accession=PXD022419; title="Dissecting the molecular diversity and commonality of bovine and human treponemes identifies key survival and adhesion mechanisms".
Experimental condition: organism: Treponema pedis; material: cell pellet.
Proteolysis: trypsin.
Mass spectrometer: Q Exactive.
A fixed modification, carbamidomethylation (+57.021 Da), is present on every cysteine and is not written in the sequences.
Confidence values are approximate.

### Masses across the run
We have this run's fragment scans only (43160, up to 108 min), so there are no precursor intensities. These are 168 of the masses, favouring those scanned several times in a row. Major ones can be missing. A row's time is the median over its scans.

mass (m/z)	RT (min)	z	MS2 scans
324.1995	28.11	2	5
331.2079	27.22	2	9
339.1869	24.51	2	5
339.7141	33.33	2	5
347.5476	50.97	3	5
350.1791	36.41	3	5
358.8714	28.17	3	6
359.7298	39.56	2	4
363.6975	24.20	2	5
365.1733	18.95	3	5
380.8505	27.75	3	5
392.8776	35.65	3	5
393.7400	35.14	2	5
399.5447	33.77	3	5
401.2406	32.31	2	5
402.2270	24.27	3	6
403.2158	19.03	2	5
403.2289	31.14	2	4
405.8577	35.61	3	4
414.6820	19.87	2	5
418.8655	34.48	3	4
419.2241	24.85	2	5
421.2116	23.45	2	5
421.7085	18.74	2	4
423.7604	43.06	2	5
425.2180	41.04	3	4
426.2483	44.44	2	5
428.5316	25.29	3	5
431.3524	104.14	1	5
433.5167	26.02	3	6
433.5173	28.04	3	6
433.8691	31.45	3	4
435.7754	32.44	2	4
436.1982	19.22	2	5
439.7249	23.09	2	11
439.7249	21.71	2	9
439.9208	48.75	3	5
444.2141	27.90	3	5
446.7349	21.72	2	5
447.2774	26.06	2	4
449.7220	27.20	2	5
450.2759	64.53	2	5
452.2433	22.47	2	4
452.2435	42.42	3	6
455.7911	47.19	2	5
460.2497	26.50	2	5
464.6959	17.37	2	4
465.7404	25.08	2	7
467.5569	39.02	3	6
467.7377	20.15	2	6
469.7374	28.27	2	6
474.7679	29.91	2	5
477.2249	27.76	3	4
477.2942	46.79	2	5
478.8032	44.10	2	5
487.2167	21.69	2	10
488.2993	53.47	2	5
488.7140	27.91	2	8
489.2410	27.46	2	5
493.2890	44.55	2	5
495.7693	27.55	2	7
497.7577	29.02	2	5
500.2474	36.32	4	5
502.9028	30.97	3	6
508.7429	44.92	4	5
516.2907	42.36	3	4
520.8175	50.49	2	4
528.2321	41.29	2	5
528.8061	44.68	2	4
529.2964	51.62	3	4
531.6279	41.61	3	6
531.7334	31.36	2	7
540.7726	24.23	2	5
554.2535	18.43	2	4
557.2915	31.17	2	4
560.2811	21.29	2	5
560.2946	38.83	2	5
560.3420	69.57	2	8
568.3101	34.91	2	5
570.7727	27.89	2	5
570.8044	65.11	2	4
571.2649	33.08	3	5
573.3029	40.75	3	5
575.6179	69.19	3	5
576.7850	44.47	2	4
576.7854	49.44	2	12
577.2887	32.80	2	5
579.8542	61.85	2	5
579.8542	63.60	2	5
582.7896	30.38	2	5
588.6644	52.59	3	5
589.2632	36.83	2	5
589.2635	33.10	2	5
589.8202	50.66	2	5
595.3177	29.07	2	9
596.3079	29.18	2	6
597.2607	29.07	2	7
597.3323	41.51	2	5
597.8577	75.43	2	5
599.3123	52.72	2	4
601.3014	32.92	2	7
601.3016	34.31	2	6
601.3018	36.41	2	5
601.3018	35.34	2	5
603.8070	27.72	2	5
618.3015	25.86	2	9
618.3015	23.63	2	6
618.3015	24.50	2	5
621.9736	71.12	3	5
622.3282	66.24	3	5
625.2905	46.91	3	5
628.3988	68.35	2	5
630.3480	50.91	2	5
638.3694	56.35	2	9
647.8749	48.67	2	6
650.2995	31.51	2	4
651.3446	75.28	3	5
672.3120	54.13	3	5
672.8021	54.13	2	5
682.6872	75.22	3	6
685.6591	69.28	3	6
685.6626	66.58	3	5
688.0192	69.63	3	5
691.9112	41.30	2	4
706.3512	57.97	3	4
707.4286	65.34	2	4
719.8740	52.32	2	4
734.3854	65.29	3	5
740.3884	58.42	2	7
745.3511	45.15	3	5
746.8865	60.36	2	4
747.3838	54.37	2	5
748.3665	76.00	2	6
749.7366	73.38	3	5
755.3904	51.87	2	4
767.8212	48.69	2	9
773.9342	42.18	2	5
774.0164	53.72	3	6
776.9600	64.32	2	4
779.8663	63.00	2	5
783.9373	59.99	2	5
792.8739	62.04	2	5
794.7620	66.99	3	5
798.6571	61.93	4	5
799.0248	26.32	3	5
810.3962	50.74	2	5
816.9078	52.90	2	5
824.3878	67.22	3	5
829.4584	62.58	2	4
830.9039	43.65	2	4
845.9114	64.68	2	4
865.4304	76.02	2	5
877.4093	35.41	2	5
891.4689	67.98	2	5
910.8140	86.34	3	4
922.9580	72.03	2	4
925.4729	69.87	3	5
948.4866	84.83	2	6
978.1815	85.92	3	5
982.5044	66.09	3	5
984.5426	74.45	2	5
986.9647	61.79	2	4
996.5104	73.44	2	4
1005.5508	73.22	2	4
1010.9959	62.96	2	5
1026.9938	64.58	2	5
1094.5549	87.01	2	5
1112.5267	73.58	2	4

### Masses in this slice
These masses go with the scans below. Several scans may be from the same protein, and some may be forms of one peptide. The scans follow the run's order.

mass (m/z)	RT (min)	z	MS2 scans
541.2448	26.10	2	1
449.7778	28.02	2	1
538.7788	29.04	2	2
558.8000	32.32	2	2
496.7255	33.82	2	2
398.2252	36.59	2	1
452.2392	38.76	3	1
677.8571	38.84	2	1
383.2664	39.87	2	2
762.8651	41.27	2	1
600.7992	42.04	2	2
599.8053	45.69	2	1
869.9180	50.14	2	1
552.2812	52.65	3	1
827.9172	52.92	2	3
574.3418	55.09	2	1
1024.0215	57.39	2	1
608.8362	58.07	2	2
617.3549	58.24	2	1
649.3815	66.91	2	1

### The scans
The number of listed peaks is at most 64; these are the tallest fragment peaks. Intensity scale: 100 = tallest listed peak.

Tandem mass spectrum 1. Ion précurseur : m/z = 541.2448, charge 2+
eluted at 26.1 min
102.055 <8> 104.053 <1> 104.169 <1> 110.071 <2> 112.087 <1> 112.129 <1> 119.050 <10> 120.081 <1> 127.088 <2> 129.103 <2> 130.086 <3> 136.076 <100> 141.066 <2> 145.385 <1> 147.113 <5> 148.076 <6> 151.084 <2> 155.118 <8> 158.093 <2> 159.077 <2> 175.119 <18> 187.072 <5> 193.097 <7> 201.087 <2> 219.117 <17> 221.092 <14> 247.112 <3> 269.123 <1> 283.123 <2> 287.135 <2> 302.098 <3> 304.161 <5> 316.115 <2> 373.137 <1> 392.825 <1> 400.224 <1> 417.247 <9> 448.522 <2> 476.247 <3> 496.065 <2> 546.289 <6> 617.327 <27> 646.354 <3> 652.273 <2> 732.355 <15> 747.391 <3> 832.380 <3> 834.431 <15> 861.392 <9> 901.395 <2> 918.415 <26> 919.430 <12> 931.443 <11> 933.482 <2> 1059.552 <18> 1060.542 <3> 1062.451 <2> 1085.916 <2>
Interpreted peaks: E immonium (102.06) | R-NH3 immonium (112.09) | Y immonium (136.08) | y1-NH3 (158.09) | internal GE-CO (159.08) | y1 (175.12) | internal GE (187.07) | a2 (193.10) | internal AE (201.09) | b2 (221.09) | y2-NH3 (287.14) | internal GED (302.10) | y2 (304.16) | internal EDA (316.12) | internal GEDA (373.14) | y3-NH3 (400.22) | y3 (417.25) | y4 (546.29) | y5 (617.33) | y6 (732.36) | y7 (861.39) | y8-NH3 (901.40) | y8 (918.42)
Possible identities:
1. YGEDAELER 99%

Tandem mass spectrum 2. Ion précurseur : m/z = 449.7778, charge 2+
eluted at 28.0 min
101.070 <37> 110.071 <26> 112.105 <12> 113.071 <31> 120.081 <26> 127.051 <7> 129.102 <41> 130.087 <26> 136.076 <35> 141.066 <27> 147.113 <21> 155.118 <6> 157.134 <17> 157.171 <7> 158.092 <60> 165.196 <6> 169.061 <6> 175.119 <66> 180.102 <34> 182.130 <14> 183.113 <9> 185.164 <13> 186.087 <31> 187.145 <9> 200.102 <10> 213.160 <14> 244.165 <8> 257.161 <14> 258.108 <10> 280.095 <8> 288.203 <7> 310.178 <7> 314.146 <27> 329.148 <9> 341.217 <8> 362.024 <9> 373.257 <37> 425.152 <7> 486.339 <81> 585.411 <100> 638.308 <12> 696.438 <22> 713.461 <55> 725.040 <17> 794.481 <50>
Interpreted peaks: Q immonium (101.07) | a2 (158.09) | b2-NH3 (169.06) | y1 (175.12) | internal VI-CO (185.16) | b2 (186.09) | internal AQ (200.10) | internal VI (213.16) | y2-NH3 (257.16) | b3 (314.15) | internal QVI (341.22) | y3 (373.26) | y4 (486.34) | y5 (585.41) | y6-NH3 (696.44) | y6 (713.46)
Possible identities:
1. NAQVIVVR 99%

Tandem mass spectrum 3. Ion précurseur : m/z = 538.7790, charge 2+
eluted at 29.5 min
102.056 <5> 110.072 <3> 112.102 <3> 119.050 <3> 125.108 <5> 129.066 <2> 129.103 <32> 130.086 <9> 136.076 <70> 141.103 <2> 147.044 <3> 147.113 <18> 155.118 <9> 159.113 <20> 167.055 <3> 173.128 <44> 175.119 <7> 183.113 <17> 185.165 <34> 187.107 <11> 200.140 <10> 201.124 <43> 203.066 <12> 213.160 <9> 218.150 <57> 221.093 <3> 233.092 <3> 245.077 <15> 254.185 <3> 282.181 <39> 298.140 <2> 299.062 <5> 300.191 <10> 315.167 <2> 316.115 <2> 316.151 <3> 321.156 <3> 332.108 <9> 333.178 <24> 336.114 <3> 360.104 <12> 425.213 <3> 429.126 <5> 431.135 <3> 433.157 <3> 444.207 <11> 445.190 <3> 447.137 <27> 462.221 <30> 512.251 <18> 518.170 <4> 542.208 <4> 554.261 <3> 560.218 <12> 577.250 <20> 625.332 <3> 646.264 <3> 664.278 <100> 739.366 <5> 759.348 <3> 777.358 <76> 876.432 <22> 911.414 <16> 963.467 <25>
Interpreted peaks: E immonium (102.06) | y1-H2O (129.10) | y1-NH3 (130.09) | y1 (147.11) | internal SV-CO (159.11) | a2 (173.13) | b2-H2O (183.11) | internal VI-CO (185.17) | internal SV (187.11) | y2-H2O (200.14) | b2 (201.12) | internal SD (203.07) | internal VI (213.16) | y2 (218.15) | internal DE (245.08) | b3-H2O (282.18) | b3 (300.19) | y3-H2O (315.17) | internal EDA (316.12) | y3-NH3 (316.15) | internal SDE (332.11) | y3 (333.18) | internal DED (360.10) | y4-H2O (444.21) | y4-NH3 (445.19) | internal SDED (447.14) | y4 (462.22) | y5-NH3 (560.22) | y5 (577.25) | y6-H2O (646.26) | y6 (664.28) | y7-H2O (759.35) | y7 (777.36) | y8 (876.43) | y9 (963.47)
Possible identities:
1. LSVISDEDAK 99%

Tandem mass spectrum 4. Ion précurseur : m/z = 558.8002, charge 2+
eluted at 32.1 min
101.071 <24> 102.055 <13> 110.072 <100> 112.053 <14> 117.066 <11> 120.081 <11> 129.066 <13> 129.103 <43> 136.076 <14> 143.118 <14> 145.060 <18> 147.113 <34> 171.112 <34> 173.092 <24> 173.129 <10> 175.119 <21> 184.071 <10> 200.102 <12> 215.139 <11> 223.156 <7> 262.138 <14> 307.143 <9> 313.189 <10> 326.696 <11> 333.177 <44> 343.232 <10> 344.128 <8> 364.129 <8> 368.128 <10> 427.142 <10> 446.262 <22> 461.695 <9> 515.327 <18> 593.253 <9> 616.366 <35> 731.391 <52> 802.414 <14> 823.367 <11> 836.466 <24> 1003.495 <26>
Interpreted peaks: y1-H2O (129.10) | a2 (143.12) | y1 (147.11) | b2 (171.11) | y2 (262.14) | y3 (333.18) | y4 (446.26) | y6 (616.37) | y7 (731.39) | y11 (1003.50)
Possible identities:
1. IGSGADGIIADK 99%

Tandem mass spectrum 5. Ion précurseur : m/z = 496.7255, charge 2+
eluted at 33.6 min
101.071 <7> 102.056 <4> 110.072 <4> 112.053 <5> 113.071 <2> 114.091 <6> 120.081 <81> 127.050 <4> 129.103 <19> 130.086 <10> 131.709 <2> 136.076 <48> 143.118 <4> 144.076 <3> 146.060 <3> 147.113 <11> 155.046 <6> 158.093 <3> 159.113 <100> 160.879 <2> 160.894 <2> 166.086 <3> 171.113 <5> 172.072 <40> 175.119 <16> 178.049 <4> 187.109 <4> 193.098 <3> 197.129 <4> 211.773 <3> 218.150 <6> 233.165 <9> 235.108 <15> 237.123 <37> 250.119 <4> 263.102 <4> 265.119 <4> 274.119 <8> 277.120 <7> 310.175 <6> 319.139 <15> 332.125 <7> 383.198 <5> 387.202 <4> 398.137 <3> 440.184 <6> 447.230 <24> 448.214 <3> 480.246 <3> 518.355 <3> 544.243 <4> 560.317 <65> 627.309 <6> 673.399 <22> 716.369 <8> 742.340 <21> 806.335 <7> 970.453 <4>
Interpreted peaks: F immonium (120.08) | y1-H2O (129.10) | y1-NH3 (130.09) | Y immonium (136.08) | y1 (147.11) | a2 (159.11) | b2 (187.11) | y2 (310.18) | internal SM[Oxidation]Y (398.14) | y3-NH3 (440.18) | y4-CH4SO (480.25) | y4 (544.24) | y5-CH4SO (627.31) | y6-CH4SO (742.34) | y6 (806.34)
Possible identities:
1. SVDFSM[Oxidation]YK 90%

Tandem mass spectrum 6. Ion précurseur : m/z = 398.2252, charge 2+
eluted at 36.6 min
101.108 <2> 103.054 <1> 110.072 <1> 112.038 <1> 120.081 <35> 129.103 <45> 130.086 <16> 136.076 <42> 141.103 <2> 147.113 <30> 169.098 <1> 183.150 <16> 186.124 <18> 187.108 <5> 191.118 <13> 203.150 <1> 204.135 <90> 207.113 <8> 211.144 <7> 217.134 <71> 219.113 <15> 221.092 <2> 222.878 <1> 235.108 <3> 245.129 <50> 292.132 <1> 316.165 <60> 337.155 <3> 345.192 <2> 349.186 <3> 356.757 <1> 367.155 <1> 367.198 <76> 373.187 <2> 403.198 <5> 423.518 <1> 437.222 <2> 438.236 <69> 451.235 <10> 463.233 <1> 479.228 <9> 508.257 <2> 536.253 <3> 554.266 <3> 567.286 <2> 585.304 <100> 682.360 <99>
Interpreted peaks: K immonium (101.11) | F immonium (120.08) | y1-H2O (129.10) | y1-NH3 (130.09) | Y immonium (136.08) | y1 (147.11) | a2 (183.15) | y2-H2O (186.12) | y2-NH3 (187.11) | internal FA-CO (191.12) | y2 (204.14) | internal AY-CO (207.11) | b2 (211.14) | internal PF-CO (217.13) | internal FA (219.11) | internal YG (221.09) | internal AY (235.11) | internal PF (245.13) | internal AYG (292.13) | internal PFA (316.17) | y3-H2O (349.19) | y3 (367.20) | y4 (438.24) | internal PFAY (479.23) | internal PFAYG (536.25) | y5 (585.30) | y6 (682.36)
Possible identities:
1. LPFAYGK 99%

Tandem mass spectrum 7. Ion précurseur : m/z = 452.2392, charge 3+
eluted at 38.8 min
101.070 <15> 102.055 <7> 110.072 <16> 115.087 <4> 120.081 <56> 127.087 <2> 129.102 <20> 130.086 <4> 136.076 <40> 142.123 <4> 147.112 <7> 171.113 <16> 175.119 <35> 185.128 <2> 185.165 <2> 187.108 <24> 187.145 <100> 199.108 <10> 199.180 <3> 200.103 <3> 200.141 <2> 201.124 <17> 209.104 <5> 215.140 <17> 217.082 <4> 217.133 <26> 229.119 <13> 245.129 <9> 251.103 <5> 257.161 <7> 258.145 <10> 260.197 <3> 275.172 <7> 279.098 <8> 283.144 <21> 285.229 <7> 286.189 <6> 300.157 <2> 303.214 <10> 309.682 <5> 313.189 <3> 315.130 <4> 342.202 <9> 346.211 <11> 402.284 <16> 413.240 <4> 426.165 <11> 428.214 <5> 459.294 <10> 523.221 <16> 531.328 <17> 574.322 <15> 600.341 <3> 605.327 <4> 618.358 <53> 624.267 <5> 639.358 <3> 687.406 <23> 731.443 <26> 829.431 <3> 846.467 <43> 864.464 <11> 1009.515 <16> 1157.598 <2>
Interpreted peaks: E immonium (102.06) | F immonium (120.08) | Y immonium (136.08) | a2 (171.11) | y1 (175.12) | b2 (199.11) | internal IS (201.12) | internal SE (217.08) | internal PF-CO (217.13) | internal DI (229.12) | internal PF (245.13) | internal YD-CO (251.10) | y4-H2O++ (257.16) | internal YD (279.10) | y2-NH3 (286.19) | y2 (303.21) | y5++ (309.68) | y3 (402.28) | internal FYD (426.17) | internal PFYD (523.22) | y4 (531.33) | y5 (618.36) | b5 (624.27) | y6 (731.44) | y7 (846.47)
Possible identities:
1. TPFYDISEVKR 99%
Likely co-fragmented peptide: TLIDLAQK, charge 2, m/z 451.27; its peaks: y1 (147.11) | b2 (215.14) | y2 (275.17) | y3 (346.21) | y4 (459.29) | y5 (574.32) | y6 (687.41)

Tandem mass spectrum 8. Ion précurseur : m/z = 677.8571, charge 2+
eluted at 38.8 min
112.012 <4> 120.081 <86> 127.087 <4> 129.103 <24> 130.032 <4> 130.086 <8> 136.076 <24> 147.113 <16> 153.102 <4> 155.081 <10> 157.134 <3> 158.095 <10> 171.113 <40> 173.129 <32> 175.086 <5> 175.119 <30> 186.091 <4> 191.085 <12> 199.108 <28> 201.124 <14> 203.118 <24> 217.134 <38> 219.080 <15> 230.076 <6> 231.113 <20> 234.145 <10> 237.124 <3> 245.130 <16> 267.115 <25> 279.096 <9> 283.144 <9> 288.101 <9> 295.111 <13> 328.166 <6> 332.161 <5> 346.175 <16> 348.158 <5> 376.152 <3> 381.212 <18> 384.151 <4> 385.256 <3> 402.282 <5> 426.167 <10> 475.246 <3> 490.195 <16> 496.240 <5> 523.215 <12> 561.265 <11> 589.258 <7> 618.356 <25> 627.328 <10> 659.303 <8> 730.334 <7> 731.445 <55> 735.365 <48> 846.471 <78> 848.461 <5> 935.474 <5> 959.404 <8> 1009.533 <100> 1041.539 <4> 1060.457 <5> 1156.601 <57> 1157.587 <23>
The same neutral mass as scan 7, at another charge and at about the same time. Recurring here: scan 7's b2, y1, y3, y5, y6 and y7.
Interpreted peaks: F immonium (120.08) | Y immonium (136.08) | y1-NH3 (158.10) | a2 (171.11) | internal IS-CO (173.13) | y1 (175.12) | b2 (199.11) | internal IS (201.12) | internal PF-CO (217.13) | internal PF (245.13) | internal YD (279.10) | b3-H2O (328.17) | b3 (346.18) | y3-NH3 (385.26) | y3 (402.28) | internal FYD (426.17) | internal PFYD (523.22) | y5 (618.36) | y10++ (627.33) | y6 (731.45) | y7 (846.47) | y8 (1009.53) | y9 (1156.60)
Possible identities:
1. TPFYDISEVKR 99%

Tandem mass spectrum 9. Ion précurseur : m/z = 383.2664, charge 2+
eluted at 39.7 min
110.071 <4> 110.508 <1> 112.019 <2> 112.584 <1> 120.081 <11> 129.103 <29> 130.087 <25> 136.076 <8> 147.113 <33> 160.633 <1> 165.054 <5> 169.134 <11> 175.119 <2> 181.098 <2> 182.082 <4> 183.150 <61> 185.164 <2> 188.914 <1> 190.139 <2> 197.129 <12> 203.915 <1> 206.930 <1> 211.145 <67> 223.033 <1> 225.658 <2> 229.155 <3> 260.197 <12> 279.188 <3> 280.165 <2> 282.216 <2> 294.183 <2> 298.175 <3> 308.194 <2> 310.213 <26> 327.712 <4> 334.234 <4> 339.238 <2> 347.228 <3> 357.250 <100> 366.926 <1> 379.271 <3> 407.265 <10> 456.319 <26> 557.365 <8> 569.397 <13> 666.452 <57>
Interpreted peaks: y1-H2O (129.10) | y1-NH3 (130.09) | y1 (147.11) | a2 (169.13) | internal PL-CO (183.15) | b2 (197.13) | internal PL (211.15) | y2 (260.20) | a3 (282.22) | b3 (310.21) | y3-H2O (339.24) | y3 (357.25) | internal PLVP (407.27) | y4 (456.32) | y5 (569.40) | y6 (666.45)
Possible identities:
1. VPLVPLK 99%

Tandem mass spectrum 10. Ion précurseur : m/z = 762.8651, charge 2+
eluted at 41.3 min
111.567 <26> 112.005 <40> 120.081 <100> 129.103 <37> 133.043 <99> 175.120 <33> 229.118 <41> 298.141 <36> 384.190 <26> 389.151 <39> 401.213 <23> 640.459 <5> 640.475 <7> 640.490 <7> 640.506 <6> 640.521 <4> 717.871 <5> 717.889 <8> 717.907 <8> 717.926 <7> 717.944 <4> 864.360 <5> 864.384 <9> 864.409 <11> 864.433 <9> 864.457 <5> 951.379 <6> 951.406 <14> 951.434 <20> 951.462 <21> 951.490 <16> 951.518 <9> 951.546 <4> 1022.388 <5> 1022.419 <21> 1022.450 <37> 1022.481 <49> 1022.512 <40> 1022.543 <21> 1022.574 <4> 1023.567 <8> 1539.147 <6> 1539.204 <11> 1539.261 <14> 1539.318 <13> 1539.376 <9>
Interpreted peaks: F immonium (120.08) | C(cam) immonium (133.04) | y1 (175.12) | b2 (229.12) | y3-NH3 (384.19) | b3 (389.15) | y3 (401.21) | b8 (864.38) | y8 (864.43) | b9 (951.43) | y9 (951.46) | b10 (1022.45) | y10 (1022.48)
Possible identities:
1. IDCIASGFSATPER isolated at M+1 99%

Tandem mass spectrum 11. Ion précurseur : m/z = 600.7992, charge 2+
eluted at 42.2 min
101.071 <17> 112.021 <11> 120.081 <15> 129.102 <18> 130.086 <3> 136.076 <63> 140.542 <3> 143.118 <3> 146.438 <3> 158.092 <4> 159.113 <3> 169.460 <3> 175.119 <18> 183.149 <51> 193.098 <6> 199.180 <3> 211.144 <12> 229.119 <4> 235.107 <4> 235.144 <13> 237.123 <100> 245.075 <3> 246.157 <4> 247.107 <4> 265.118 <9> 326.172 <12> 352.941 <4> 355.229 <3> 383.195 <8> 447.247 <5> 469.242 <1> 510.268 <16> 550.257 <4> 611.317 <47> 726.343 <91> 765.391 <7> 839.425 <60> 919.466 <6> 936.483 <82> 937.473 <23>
Interpreted peaks: F immonium (120.08) | Y immonium (136.08) | y1-NH3 (158.09) | y1 (175.12) | internal PL-CO (183.15) | internal PL (211.14) | internal LD (229.12) | internal SF (235.11) | a2 (237.12) | b2-H2O (247.11) | b2 (265.12) | internal PLD (326.17) | y4 (510.27) | y5 (611.32) | y6 (726.34) | y7 (839.43) | y8 (936.48)
Possible identities:
1. TYPLDTTSFR 99%

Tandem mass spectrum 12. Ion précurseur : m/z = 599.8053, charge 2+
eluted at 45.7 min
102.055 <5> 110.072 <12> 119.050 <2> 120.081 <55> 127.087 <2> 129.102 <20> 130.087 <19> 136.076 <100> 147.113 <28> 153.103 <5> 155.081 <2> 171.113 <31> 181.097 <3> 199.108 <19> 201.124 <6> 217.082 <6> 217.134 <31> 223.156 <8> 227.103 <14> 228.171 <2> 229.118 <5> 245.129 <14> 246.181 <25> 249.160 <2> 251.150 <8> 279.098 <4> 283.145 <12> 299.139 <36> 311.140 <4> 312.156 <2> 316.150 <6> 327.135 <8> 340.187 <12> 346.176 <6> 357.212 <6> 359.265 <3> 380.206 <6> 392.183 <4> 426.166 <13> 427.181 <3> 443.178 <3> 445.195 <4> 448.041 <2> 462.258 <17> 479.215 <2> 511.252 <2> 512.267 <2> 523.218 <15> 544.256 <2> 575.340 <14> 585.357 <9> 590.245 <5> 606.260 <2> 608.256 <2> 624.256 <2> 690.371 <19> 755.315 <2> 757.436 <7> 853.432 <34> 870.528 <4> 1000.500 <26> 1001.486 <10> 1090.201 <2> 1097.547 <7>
Relative to scan 7, the neutral mass is about 156.10 Da lighter. Shared peaks include scan 7's b2. Moved by the same mass: that scan's y2 to 147.11 (y1 here), y3 to 246.18 (y2 here), y5 to 462.26 (y4 here), y6 to 575.34 (y5 here), y7 to 690.37 (y6 here).
Interpreted peaks: E immonium (102.06) | F immonium (120.08) | y1-H2O (129.10) | y1-NH3 (130.09) | Y immonium (136.08) | y1 (147.11) | a2 (171.11) | b2-H2O (181.10) | b2 (199.11) | internal IS (201.12) | internal SE (217.08) | internal PF-CO (217.13) | y2-H2O (228.17) | internal DI (229.12) | internal PF (245.13) | y2 (246.18) | internal YD (279.10) | internal FY-CO (283.15) | internal FY (311.14) | internal DIS (316.15) | b3 (346.18) | y3-H2O (357.21) | internal YDI (392.18) | internal FYD (426.17) | internal DISE (445.20) | y4 (462.26) | internal YDIS (479.22) | internal PFYD (523.22) | y5 (575.34) | b5-H2O (606.26) | y6 (690.37) | y7 (853.43) | y8 (1000.50) | y9 (1097.55)
Possible identities:
1. TPFYDISEVK 99%

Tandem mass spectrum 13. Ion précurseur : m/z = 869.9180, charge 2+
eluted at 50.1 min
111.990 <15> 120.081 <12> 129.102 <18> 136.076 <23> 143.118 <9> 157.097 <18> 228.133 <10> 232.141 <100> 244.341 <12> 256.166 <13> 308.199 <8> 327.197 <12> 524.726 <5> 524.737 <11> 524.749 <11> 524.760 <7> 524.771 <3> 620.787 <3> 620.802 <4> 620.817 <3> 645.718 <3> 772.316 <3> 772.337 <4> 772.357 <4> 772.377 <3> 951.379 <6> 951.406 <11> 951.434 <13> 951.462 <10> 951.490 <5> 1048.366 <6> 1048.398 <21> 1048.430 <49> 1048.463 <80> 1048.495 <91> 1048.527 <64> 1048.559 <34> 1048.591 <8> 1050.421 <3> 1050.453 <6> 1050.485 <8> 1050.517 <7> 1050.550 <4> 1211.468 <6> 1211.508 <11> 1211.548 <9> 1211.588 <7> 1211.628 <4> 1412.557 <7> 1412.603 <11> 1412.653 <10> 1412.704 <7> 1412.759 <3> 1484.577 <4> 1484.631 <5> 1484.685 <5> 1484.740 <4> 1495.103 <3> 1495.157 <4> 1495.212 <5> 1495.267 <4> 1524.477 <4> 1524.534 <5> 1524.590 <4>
Interpreted peaks: F immonium (120.08) | a2 (129.10) | Y immonium (136.08) | b2 (157.10) | internal GVA (228.13) | y2 (232.14) | b3 (256.17) | internal PPL (308.20) | y9++ (524.75) | y8 (951.43) | y9 (1048.50) | y10 (1211.55)
Possible identities:
1. VGVASNYPPLCFSDGR 90%

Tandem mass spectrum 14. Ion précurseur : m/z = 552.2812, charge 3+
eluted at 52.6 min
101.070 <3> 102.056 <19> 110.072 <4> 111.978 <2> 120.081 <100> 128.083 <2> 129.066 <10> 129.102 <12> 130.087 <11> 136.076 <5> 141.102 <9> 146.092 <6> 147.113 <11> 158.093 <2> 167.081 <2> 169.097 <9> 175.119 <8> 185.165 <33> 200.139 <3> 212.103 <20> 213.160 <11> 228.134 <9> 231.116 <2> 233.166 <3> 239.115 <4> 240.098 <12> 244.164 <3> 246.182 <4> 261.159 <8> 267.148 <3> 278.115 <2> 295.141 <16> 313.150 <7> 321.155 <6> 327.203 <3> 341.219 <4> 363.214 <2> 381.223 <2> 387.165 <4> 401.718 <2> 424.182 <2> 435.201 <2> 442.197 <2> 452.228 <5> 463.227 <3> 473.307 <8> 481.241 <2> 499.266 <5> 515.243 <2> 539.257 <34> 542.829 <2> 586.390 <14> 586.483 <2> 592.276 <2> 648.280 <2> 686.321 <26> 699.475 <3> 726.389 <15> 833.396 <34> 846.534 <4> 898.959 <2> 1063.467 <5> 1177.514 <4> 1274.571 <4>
Interpreted peaks: E immonium (102.06) | F immonium (120.08) | Y immonium (136.08) | internal PA-CO (141.10) | y1-NH3 (158.09) | internal PA (169.10) | y1 (175.12) | a2 (185.17) | internal PN (212.10) | b2 (213.16) | internal NY (278.12) | internal PNT-H2O (295.14) | internal PNT (313.15) | y2-NH3 (321.16) | y3-NH3 (435.20) | y3 (452.23) | internal PAPNT (481.24) | y4 (539.26) | y5 (686.32) | y6 (833.40) | y8 (1063.47) | y9 (1177.51) | y10 (1274.57)
Possible identities:
1. VLPAPNTEFFSNYR 99%

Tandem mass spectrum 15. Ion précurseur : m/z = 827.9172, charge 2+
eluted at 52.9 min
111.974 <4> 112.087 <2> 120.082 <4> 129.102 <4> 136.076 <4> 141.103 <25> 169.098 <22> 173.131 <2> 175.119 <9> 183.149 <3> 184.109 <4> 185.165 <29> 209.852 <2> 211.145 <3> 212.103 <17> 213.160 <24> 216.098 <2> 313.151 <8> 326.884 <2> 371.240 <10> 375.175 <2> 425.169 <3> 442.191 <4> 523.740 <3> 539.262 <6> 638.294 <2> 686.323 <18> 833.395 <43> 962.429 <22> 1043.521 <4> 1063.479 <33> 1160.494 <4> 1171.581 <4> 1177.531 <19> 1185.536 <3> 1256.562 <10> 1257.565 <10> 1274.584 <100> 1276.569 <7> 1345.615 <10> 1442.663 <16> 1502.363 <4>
Same neutral mass as scan 14, in a different charge state and at about the same time. The peaks in common include that scan's b2, y1, y4, y5, y6, y8, y9 and y10.
Interpreted peaks: R-NH3 immonium (112.09) | F immonium (120.08) | Y immonium (136.08) | internal PA-CO (141.10) | internal PA (169.10) | y1 (175.12) | internal LP-CO (183.15) | internal PN-CO (184.11) | a2 (185.17) | internal LP (211.15) | internal PN (212.10) | b2 (213.16) | internal NT (216.10) | internal PNT (313.15) | internal PNTE (442.19) | y8-NH3++ (523.74) | y4 (539.26) | y5 (686.32) | y6 (833.40) | y7 (962.43) | y8 (1063.48) | y9-NH3 (1160.49) | y9 (1177.53) | y10-H2O (1256.56) | y10-NH3 (1257.57) | y10 (1274.58) | y11 (1345.62) | y12 (1442.66)
Possible identities:
1. VLPAPNTEFFSNYR 99%

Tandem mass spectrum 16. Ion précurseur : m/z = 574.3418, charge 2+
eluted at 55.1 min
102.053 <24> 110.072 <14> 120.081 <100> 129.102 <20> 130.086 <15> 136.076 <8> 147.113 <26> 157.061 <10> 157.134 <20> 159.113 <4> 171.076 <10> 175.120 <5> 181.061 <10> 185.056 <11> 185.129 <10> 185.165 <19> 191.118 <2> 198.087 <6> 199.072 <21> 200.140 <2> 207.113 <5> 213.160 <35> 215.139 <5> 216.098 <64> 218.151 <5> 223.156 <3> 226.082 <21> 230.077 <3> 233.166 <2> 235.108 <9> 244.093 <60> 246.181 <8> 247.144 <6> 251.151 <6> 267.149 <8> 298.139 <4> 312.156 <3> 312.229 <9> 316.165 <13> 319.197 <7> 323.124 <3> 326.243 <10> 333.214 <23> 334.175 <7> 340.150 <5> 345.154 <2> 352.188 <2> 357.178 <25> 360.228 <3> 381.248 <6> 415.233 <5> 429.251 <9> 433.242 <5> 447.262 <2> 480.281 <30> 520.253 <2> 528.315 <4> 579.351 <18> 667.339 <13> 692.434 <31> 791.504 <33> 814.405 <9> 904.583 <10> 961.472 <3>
Interpreted peaks: F immonium (120.08) | y1-H2O (129.10) | y1-NH3 (130.09) | y1 (147.11) | internal IV-CO (185.17) | internal FS-CO (207.11) | internal IV (213.16) | a2 (216.10) | b2-H2O (226.08) | internal FS (235.11) | b2 (244.09) | y2 (246.18) | internal VF (247.14) | internal VLV (312.23) | internal VFS-H2O (316.17) | internal IVL (326.24) | y3 (333.21) | internal VFS (334.18) | b3-NH3 (340.15) | b3 (357.18) | internal LVF (360.23) | internal LVFS (447.26) | y4 (480.28) | y5 (579.35) | y6 (692.43) | y7 (791.50) | y8 (904.58)
Possible identities:
1. NEIVLVFSVK 99%
Likely co-fragmented peptide: LAFFSFNTAK, charge 2, m/z 573.31; its peaks: b2 (185.13) | y2 (218.15) | y3 (319.20) | y4 (433.24) | y6 (667.34) | y7 (814.41)

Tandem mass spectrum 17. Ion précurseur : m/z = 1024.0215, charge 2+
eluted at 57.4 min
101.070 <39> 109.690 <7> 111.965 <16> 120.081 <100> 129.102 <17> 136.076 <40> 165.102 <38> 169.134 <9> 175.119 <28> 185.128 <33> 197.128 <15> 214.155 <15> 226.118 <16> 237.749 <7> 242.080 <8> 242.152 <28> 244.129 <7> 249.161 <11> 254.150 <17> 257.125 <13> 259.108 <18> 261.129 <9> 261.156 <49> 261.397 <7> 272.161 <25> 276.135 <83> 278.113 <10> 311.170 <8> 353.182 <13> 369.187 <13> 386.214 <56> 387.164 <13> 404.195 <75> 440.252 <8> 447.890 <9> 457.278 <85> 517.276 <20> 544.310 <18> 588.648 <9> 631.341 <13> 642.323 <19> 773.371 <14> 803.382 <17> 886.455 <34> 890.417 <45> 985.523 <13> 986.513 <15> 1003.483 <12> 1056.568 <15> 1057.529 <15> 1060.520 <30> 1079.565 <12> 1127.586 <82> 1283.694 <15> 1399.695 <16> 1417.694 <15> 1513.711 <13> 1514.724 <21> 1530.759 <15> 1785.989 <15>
Interpreted peaks: Q immonium (101.07) | F immonium (120.08) | y1-H2O (129.10) | internal PV-CO (169.13) | internal PV (197.13) | internal QL-CO (214.16) | internal QL (242.15) | y2-NH3 (244.13) | internal QQ (257.13) | b2-NH3 (259.11) | y2 (261.16) | b2 (276.14) | internal PVN (311.17) | b3-NH3 (387.16) | b3 (404.20) | y4-NH3 (440.25) | y4 (457.28) | b4 (517.28) | y5 (544.31) | y6 (631.34) | y8 (803.38) | y17++ (886.46) | y9 (890.42) | y11 (1060.52) | b13-NH3 (1399.70) | y14 (1417.69) | y15-NH3 (1513.71) | y15-NH3 isotope (1514.72) | y15 (1530.76)
Possible identities:
1. FQQLIEDLGISGDSSPVNK 99%

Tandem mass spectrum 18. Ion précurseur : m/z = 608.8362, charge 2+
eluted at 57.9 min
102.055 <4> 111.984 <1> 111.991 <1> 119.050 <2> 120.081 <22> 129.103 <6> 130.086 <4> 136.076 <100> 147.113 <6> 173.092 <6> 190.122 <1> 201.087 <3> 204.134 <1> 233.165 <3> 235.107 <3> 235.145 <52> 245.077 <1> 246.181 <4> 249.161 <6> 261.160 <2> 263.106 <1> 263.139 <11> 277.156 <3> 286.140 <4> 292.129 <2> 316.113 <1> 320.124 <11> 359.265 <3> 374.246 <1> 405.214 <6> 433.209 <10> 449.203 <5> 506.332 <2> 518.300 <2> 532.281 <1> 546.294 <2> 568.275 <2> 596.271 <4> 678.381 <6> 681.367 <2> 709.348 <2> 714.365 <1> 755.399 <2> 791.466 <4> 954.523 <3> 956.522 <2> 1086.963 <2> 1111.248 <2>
Interpreted peaks: F immonium (120.08) | y1-H2O (129.10) | y1-NH3 (130.09) | Y immonium (136.08) | y1 (147.11) | internal FI-CO (233.17) | a2 (235.15) | y2 (246.18) | internal YL-CO (249.16) | internal FI (261.16) | b2 (263.14) | internal YL (277.16) | internal LGD (286.14) | internal GDF (320.12) | y3 (359.27) | internal LGDF (433.21) | internal YLGD (449.20) | y4 (506.33) | y9-H2O++ (518.30) | y6 (678.38) | y7 (791.47) | y8 (954.52)
Possible identities:
1. YVYLGDFIVK 99%

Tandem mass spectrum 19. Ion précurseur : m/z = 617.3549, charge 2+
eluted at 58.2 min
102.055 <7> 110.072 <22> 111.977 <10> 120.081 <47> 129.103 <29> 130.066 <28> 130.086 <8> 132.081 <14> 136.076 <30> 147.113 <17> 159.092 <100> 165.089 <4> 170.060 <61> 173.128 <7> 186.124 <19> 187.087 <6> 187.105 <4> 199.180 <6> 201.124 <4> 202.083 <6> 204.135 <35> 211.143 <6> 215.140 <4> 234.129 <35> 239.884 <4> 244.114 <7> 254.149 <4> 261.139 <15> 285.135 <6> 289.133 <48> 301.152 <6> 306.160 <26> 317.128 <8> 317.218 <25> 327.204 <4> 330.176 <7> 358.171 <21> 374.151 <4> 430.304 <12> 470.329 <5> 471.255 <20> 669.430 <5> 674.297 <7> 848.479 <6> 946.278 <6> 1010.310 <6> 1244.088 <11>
Interpreted peaks: F immonium (120.08) | y1-H2O (129.10) | y1-NH3 (130.09) | y1 (147.11) | W immonium (159.09) | y2-H2O (186.12) | y2-NH3 (187.11) | y2 (204.14) | internal SNV (301.15) | a2 (306.16) | y3 (317.22) | internal NVI (327.20) | internal GSNV (358.17) | y4 (430.30) | b6-NH3 (674.30)
Possible identities:
1. WFGSNVIIIGK 90%

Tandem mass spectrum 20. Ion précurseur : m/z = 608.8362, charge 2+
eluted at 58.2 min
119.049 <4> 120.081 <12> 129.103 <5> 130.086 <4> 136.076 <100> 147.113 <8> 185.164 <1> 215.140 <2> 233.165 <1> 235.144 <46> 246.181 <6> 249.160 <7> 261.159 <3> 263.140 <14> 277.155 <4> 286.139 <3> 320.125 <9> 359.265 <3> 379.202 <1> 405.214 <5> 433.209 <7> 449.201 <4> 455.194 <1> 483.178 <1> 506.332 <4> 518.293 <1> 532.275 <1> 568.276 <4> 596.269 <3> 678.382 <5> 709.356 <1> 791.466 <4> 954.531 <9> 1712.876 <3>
Same precursor as scan 18 and at about the same time. Recurring here: that scan's b2, y1, y2, y3, y4, y6, y7 and y8.
Interpreted peaks: F immonium (120.08) | y1-H2O (129.10) | y1-NH3 (130.09) | Y immonium (136.08) | y1 (147.11) | internal FI-CO (233.17) | a2 (235.14) | y2 (246.18) | internal YL-CO (249.16) | internal FI (261.16) | b2 (263.14) | internal YL (277.16) | internal LGD (286.14) | internal GDF (320.13) | y3 (359.27) | internal LGDF (433.21) | internal YLGD (449.20) | y4 (506.33) | y9-H2O++ (518.29) | y6 (678.38) | y7 (791.47) | y8 (954.53)
Possible identities:
1. YVYLGDFIVK 99%

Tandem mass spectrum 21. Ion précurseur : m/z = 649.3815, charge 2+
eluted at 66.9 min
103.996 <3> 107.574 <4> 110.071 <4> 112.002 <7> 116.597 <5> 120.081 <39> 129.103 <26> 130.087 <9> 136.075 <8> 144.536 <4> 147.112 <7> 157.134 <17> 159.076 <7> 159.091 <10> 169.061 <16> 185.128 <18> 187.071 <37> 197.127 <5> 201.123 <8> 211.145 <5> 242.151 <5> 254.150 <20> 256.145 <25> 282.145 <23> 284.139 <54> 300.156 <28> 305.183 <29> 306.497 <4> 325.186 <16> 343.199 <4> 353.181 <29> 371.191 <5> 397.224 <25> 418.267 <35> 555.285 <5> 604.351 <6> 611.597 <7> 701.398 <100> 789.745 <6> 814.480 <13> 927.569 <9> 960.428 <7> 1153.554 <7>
Interpreted peaks: y1-H2O (129.10) | y1-NH3 (130.09) | y1 (147.11) | internal IA-CO (157.13) | a2 (159.08) | W immonium (159.09) | b2-H2O (169.06) | internal IA (185.13) | b2 (187.07) | internal LP (211.15) | internal GIA (242.15) | internal PW-CO (256.15) | b3-H2O (282.15) | internal PW (284.14) | b3 (300.16) | y3 (305.18) | a4 (343.20) | b4-H2O (353.18) | b4 (371.19) | internal LPW (397.22) | y4 (418.27) | y5 (604.35) | y6 (701.40) | y7 (814.48) | y8 (927.57)
Possible identities:
1. EGIALLPWIGTK 99%

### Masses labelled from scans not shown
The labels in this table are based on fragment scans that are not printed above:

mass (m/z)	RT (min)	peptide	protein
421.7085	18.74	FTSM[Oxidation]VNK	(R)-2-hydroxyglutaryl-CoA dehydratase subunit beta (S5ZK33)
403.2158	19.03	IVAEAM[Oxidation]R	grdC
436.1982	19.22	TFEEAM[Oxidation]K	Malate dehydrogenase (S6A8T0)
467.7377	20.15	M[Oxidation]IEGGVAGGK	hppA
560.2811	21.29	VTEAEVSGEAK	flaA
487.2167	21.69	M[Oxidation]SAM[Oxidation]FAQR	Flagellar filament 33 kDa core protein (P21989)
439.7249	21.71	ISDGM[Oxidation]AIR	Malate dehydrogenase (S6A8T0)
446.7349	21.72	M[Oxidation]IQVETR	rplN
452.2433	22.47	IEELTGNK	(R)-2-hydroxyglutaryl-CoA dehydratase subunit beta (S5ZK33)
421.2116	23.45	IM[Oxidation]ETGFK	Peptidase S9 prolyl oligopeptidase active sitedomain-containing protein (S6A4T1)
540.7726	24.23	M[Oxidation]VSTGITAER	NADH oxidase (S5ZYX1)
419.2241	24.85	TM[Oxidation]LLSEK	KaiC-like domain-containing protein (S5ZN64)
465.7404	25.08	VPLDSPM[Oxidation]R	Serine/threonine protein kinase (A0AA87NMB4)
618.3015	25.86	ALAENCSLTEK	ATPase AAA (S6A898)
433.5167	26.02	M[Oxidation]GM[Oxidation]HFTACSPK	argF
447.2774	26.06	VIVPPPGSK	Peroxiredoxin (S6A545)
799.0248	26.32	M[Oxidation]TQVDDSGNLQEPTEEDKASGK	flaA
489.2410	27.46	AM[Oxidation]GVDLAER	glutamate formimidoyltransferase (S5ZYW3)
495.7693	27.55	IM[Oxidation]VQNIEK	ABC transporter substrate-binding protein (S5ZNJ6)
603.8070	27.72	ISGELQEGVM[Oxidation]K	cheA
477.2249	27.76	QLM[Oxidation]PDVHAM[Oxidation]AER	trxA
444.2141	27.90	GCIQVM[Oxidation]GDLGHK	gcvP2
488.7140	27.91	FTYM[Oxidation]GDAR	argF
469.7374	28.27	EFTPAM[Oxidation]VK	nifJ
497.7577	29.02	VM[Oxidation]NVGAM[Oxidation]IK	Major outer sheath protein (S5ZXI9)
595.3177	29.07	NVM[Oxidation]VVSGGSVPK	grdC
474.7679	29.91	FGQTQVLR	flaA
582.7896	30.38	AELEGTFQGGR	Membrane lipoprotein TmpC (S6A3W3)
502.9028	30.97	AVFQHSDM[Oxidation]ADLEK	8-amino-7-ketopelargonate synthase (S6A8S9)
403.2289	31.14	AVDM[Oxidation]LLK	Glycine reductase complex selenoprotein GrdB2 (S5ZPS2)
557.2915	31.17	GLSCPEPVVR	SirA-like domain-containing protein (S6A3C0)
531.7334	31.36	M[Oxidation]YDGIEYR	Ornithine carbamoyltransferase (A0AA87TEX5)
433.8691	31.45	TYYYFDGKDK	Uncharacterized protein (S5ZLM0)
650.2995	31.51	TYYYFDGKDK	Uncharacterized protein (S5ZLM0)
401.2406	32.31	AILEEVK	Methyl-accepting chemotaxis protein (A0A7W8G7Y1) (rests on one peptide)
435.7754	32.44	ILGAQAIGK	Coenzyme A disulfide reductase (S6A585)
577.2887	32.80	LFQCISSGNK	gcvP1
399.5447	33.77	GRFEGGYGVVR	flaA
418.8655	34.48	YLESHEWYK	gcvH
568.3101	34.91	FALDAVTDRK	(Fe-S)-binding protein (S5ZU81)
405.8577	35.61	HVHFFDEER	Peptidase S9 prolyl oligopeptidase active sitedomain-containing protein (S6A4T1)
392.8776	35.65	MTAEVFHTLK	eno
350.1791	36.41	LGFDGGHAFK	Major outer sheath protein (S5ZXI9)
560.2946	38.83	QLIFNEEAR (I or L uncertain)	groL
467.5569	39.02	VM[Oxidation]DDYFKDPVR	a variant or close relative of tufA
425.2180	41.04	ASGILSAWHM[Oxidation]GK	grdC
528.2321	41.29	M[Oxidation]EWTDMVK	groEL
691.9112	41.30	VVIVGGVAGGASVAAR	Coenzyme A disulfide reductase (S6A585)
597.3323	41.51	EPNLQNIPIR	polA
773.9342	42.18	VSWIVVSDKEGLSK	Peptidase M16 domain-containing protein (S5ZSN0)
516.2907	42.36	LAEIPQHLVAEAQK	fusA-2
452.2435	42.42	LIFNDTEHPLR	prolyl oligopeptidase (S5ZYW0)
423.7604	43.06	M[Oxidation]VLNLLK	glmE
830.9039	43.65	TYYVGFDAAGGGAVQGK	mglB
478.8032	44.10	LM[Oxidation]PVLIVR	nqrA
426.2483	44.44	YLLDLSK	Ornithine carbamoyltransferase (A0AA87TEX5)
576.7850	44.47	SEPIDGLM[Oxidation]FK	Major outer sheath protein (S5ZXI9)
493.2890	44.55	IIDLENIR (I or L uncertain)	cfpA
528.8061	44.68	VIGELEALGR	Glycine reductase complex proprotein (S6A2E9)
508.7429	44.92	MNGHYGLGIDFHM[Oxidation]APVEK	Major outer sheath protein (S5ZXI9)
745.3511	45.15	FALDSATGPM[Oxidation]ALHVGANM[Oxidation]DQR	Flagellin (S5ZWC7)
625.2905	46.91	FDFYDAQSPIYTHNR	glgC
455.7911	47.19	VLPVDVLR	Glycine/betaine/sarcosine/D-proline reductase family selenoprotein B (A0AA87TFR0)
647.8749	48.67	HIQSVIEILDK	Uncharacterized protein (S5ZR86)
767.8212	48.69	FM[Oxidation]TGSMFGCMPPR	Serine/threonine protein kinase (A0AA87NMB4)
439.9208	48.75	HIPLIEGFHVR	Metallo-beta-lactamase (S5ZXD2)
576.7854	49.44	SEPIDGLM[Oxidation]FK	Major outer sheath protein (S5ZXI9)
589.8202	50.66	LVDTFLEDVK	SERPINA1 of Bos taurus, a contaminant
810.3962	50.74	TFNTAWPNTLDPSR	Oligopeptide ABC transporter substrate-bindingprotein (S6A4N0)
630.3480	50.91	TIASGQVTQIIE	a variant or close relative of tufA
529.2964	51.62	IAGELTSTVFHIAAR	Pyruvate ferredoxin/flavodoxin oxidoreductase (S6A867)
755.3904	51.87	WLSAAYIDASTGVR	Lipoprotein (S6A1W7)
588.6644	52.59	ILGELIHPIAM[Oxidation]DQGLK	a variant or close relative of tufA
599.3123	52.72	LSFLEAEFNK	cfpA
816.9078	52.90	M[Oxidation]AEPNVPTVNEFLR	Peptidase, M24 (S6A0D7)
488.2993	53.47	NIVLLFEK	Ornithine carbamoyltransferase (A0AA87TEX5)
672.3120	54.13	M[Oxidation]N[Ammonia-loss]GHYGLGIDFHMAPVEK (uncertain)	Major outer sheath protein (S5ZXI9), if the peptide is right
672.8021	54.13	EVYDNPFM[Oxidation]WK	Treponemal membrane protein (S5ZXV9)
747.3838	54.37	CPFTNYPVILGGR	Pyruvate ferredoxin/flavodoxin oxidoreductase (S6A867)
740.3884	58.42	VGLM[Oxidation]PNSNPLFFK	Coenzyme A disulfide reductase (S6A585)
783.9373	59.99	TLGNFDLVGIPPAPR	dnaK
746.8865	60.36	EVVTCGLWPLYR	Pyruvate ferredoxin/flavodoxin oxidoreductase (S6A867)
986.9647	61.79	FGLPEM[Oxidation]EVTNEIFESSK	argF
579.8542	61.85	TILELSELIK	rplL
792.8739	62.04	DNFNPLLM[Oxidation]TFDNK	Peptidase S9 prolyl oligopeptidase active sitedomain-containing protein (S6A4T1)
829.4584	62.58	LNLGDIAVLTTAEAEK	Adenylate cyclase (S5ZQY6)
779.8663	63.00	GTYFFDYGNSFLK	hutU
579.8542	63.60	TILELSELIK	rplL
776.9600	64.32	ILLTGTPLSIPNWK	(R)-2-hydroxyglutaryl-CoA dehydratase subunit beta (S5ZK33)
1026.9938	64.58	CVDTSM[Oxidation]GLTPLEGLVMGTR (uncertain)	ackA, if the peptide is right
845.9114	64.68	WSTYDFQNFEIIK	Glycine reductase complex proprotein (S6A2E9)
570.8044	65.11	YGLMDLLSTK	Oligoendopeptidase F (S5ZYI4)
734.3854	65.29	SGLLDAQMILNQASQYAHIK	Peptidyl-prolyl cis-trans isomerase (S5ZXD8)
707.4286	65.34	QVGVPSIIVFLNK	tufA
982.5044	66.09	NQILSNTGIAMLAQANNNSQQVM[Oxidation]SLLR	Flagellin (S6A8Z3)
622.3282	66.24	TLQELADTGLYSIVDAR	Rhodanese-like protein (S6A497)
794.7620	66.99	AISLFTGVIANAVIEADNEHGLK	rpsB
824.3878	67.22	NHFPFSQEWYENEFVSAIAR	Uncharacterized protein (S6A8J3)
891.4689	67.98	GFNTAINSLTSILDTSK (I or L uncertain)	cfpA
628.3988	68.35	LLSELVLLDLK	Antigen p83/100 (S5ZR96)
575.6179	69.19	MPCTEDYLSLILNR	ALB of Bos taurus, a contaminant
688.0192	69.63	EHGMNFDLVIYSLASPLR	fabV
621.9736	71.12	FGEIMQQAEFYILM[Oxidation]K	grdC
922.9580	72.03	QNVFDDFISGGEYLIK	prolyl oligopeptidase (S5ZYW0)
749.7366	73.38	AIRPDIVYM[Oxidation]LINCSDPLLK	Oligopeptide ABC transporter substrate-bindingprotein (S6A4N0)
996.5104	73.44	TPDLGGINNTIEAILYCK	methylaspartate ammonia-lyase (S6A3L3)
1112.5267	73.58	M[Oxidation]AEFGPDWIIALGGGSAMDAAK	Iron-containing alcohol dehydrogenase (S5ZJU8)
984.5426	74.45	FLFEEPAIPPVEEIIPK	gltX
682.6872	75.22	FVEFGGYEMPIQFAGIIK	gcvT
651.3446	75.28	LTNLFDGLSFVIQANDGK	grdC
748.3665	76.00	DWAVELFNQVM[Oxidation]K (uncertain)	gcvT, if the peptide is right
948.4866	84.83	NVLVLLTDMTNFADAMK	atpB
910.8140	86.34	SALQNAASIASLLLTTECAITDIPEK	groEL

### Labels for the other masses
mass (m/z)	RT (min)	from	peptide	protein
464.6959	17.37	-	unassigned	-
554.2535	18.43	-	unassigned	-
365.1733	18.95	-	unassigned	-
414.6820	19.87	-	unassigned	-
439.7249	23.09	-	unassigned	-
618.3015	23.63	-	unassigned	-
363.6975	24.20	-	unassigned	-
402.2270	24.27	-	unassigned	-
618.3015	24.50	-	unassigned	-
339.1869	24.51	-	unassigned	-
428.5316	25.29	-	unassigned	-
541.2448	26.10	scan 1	YGEDAELER	Lipoprotein (S6A2D3)
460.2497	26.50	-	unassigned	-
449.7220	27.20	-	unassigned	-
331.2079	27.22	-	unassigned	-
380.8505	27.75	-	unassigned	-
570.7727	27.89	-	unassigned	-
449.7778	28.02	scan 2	NAQVIVVR	Amino acid ABC transporter amino acid-binding protein (S6A815)
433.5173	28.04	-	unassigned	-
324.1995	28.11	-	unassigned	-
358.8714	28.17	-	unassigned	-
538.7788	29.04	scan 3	LSVISDEDAK	Lipoprotein (S6A2D3)
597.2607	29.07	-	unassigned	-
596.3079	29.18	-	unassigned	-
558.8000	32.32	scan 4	IGSGADGIIADK	Lipoprotein (S6A2D3)
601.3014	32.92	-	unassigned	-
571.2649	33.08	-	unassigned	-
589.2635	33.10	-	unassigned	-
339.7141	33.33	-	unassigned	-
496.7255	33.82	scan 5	SVDFSM[Oxidation]YK	Lipoprotein (S6A2D3)
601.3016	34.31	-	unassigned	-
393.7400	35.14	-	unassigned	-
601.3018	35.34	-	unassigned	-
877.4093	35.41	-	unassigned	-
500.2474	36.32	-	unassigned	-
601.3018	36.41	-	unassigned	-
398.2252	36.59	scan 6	LPFAYGK	Lipoprotein (S6A2D3)
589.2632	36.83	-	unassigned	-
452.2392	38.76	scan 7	TPFYDISEVKR	Lipoprotein (S6A2D3)
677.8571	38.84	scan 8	TPFYDISEVKR	Lipoprotein (S6A2D3)
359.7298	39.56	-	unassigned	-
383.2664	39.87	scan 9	VPLVPLK	Lipoprotein (S6A2D3)
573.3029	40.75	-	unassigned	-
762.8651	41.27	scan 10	IDCIASGFSATPER isolated at M+1	Amino acid ABC transporter amino acid-binding protein (S6A815)
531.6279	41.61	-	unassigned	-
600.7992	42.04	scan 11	TYPLDTTSFR	Uncharacterized protein (S5ZZL3)
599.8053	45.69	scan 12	TPFYDISEVK	Lipoprotein (S6A2D3)
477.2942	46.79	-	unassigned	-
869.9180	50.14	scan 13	VGVASNYPPLCFSDGR	Amino acid ABC transporter amino acid-binding protein (S6A815)
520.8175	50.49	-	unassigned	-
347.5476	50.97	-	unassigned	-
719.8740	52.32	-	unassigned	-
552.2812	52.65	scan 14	VLPAPNTEFFSNYR	Lipoprotein (S6A2D3)
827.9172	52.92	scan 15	VLPAPNTEFFSNYR	Lipoprotein (S6A2D3)
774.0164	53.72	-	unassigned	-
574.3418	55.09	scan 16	NEIVLVFSVK	Lipoprotein (S6A2D3)
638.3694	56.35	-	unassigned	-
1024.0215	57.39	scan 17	FQQLIEDLGISGDSSPVNK	Uncharacterized protein (S5ZZL3)
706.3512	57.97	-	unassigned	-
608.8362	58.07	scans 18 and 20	YVYLGDFIVK	Lipoprotein (S6A2D3)
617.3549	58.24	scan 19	WFGSNVIIIGK	Amino acid ABC transporter amino acid-binding protein (S6A815)
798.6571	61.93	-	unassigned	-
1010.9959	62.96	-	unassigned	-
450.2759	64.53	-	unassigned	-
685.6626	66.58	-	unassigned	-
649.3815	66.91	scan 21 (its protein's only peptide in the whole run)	EGIALLPWIGTK	Transporter gate domain protein (S6A813) (rests on one peptide)
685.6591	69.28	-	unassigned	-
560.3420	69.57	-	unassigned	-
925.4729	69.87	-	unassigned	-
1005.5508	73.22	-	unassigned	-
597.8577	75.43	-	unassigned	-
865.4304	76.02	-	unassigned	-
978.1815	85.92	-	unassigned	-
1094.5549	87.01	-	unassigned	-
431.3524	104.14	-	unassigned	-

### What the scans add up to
- Scans 1, 3, 4, 5, 6, 7, 8, 9, 12, 14, 15, 16, 18 and 20: 11 peptides of Lipoprotein (TPE_2796, S6A2D3, Treponema pedis). These scans cover residues 33-56, 63-74, 86-110, 146-155, 158-168 and 183-198 of its 198 residues.
- Scans 2, 10, 13 and 19: 4 peptides of Amino acid ABC transporter amino acid-binding protein (TPE_0548, S6A815, Treponema pedis). These scans cover residues 46-61, 102-115, 128-135 and 260-270 of its 270 residues.
- Scans 11 and 17: 2 peptides of Uncharacterized protein (TPE_1238, S5ZZL3, Treponema pedis). These scans cover residues 80-89 and 132-150 of its 157 residues.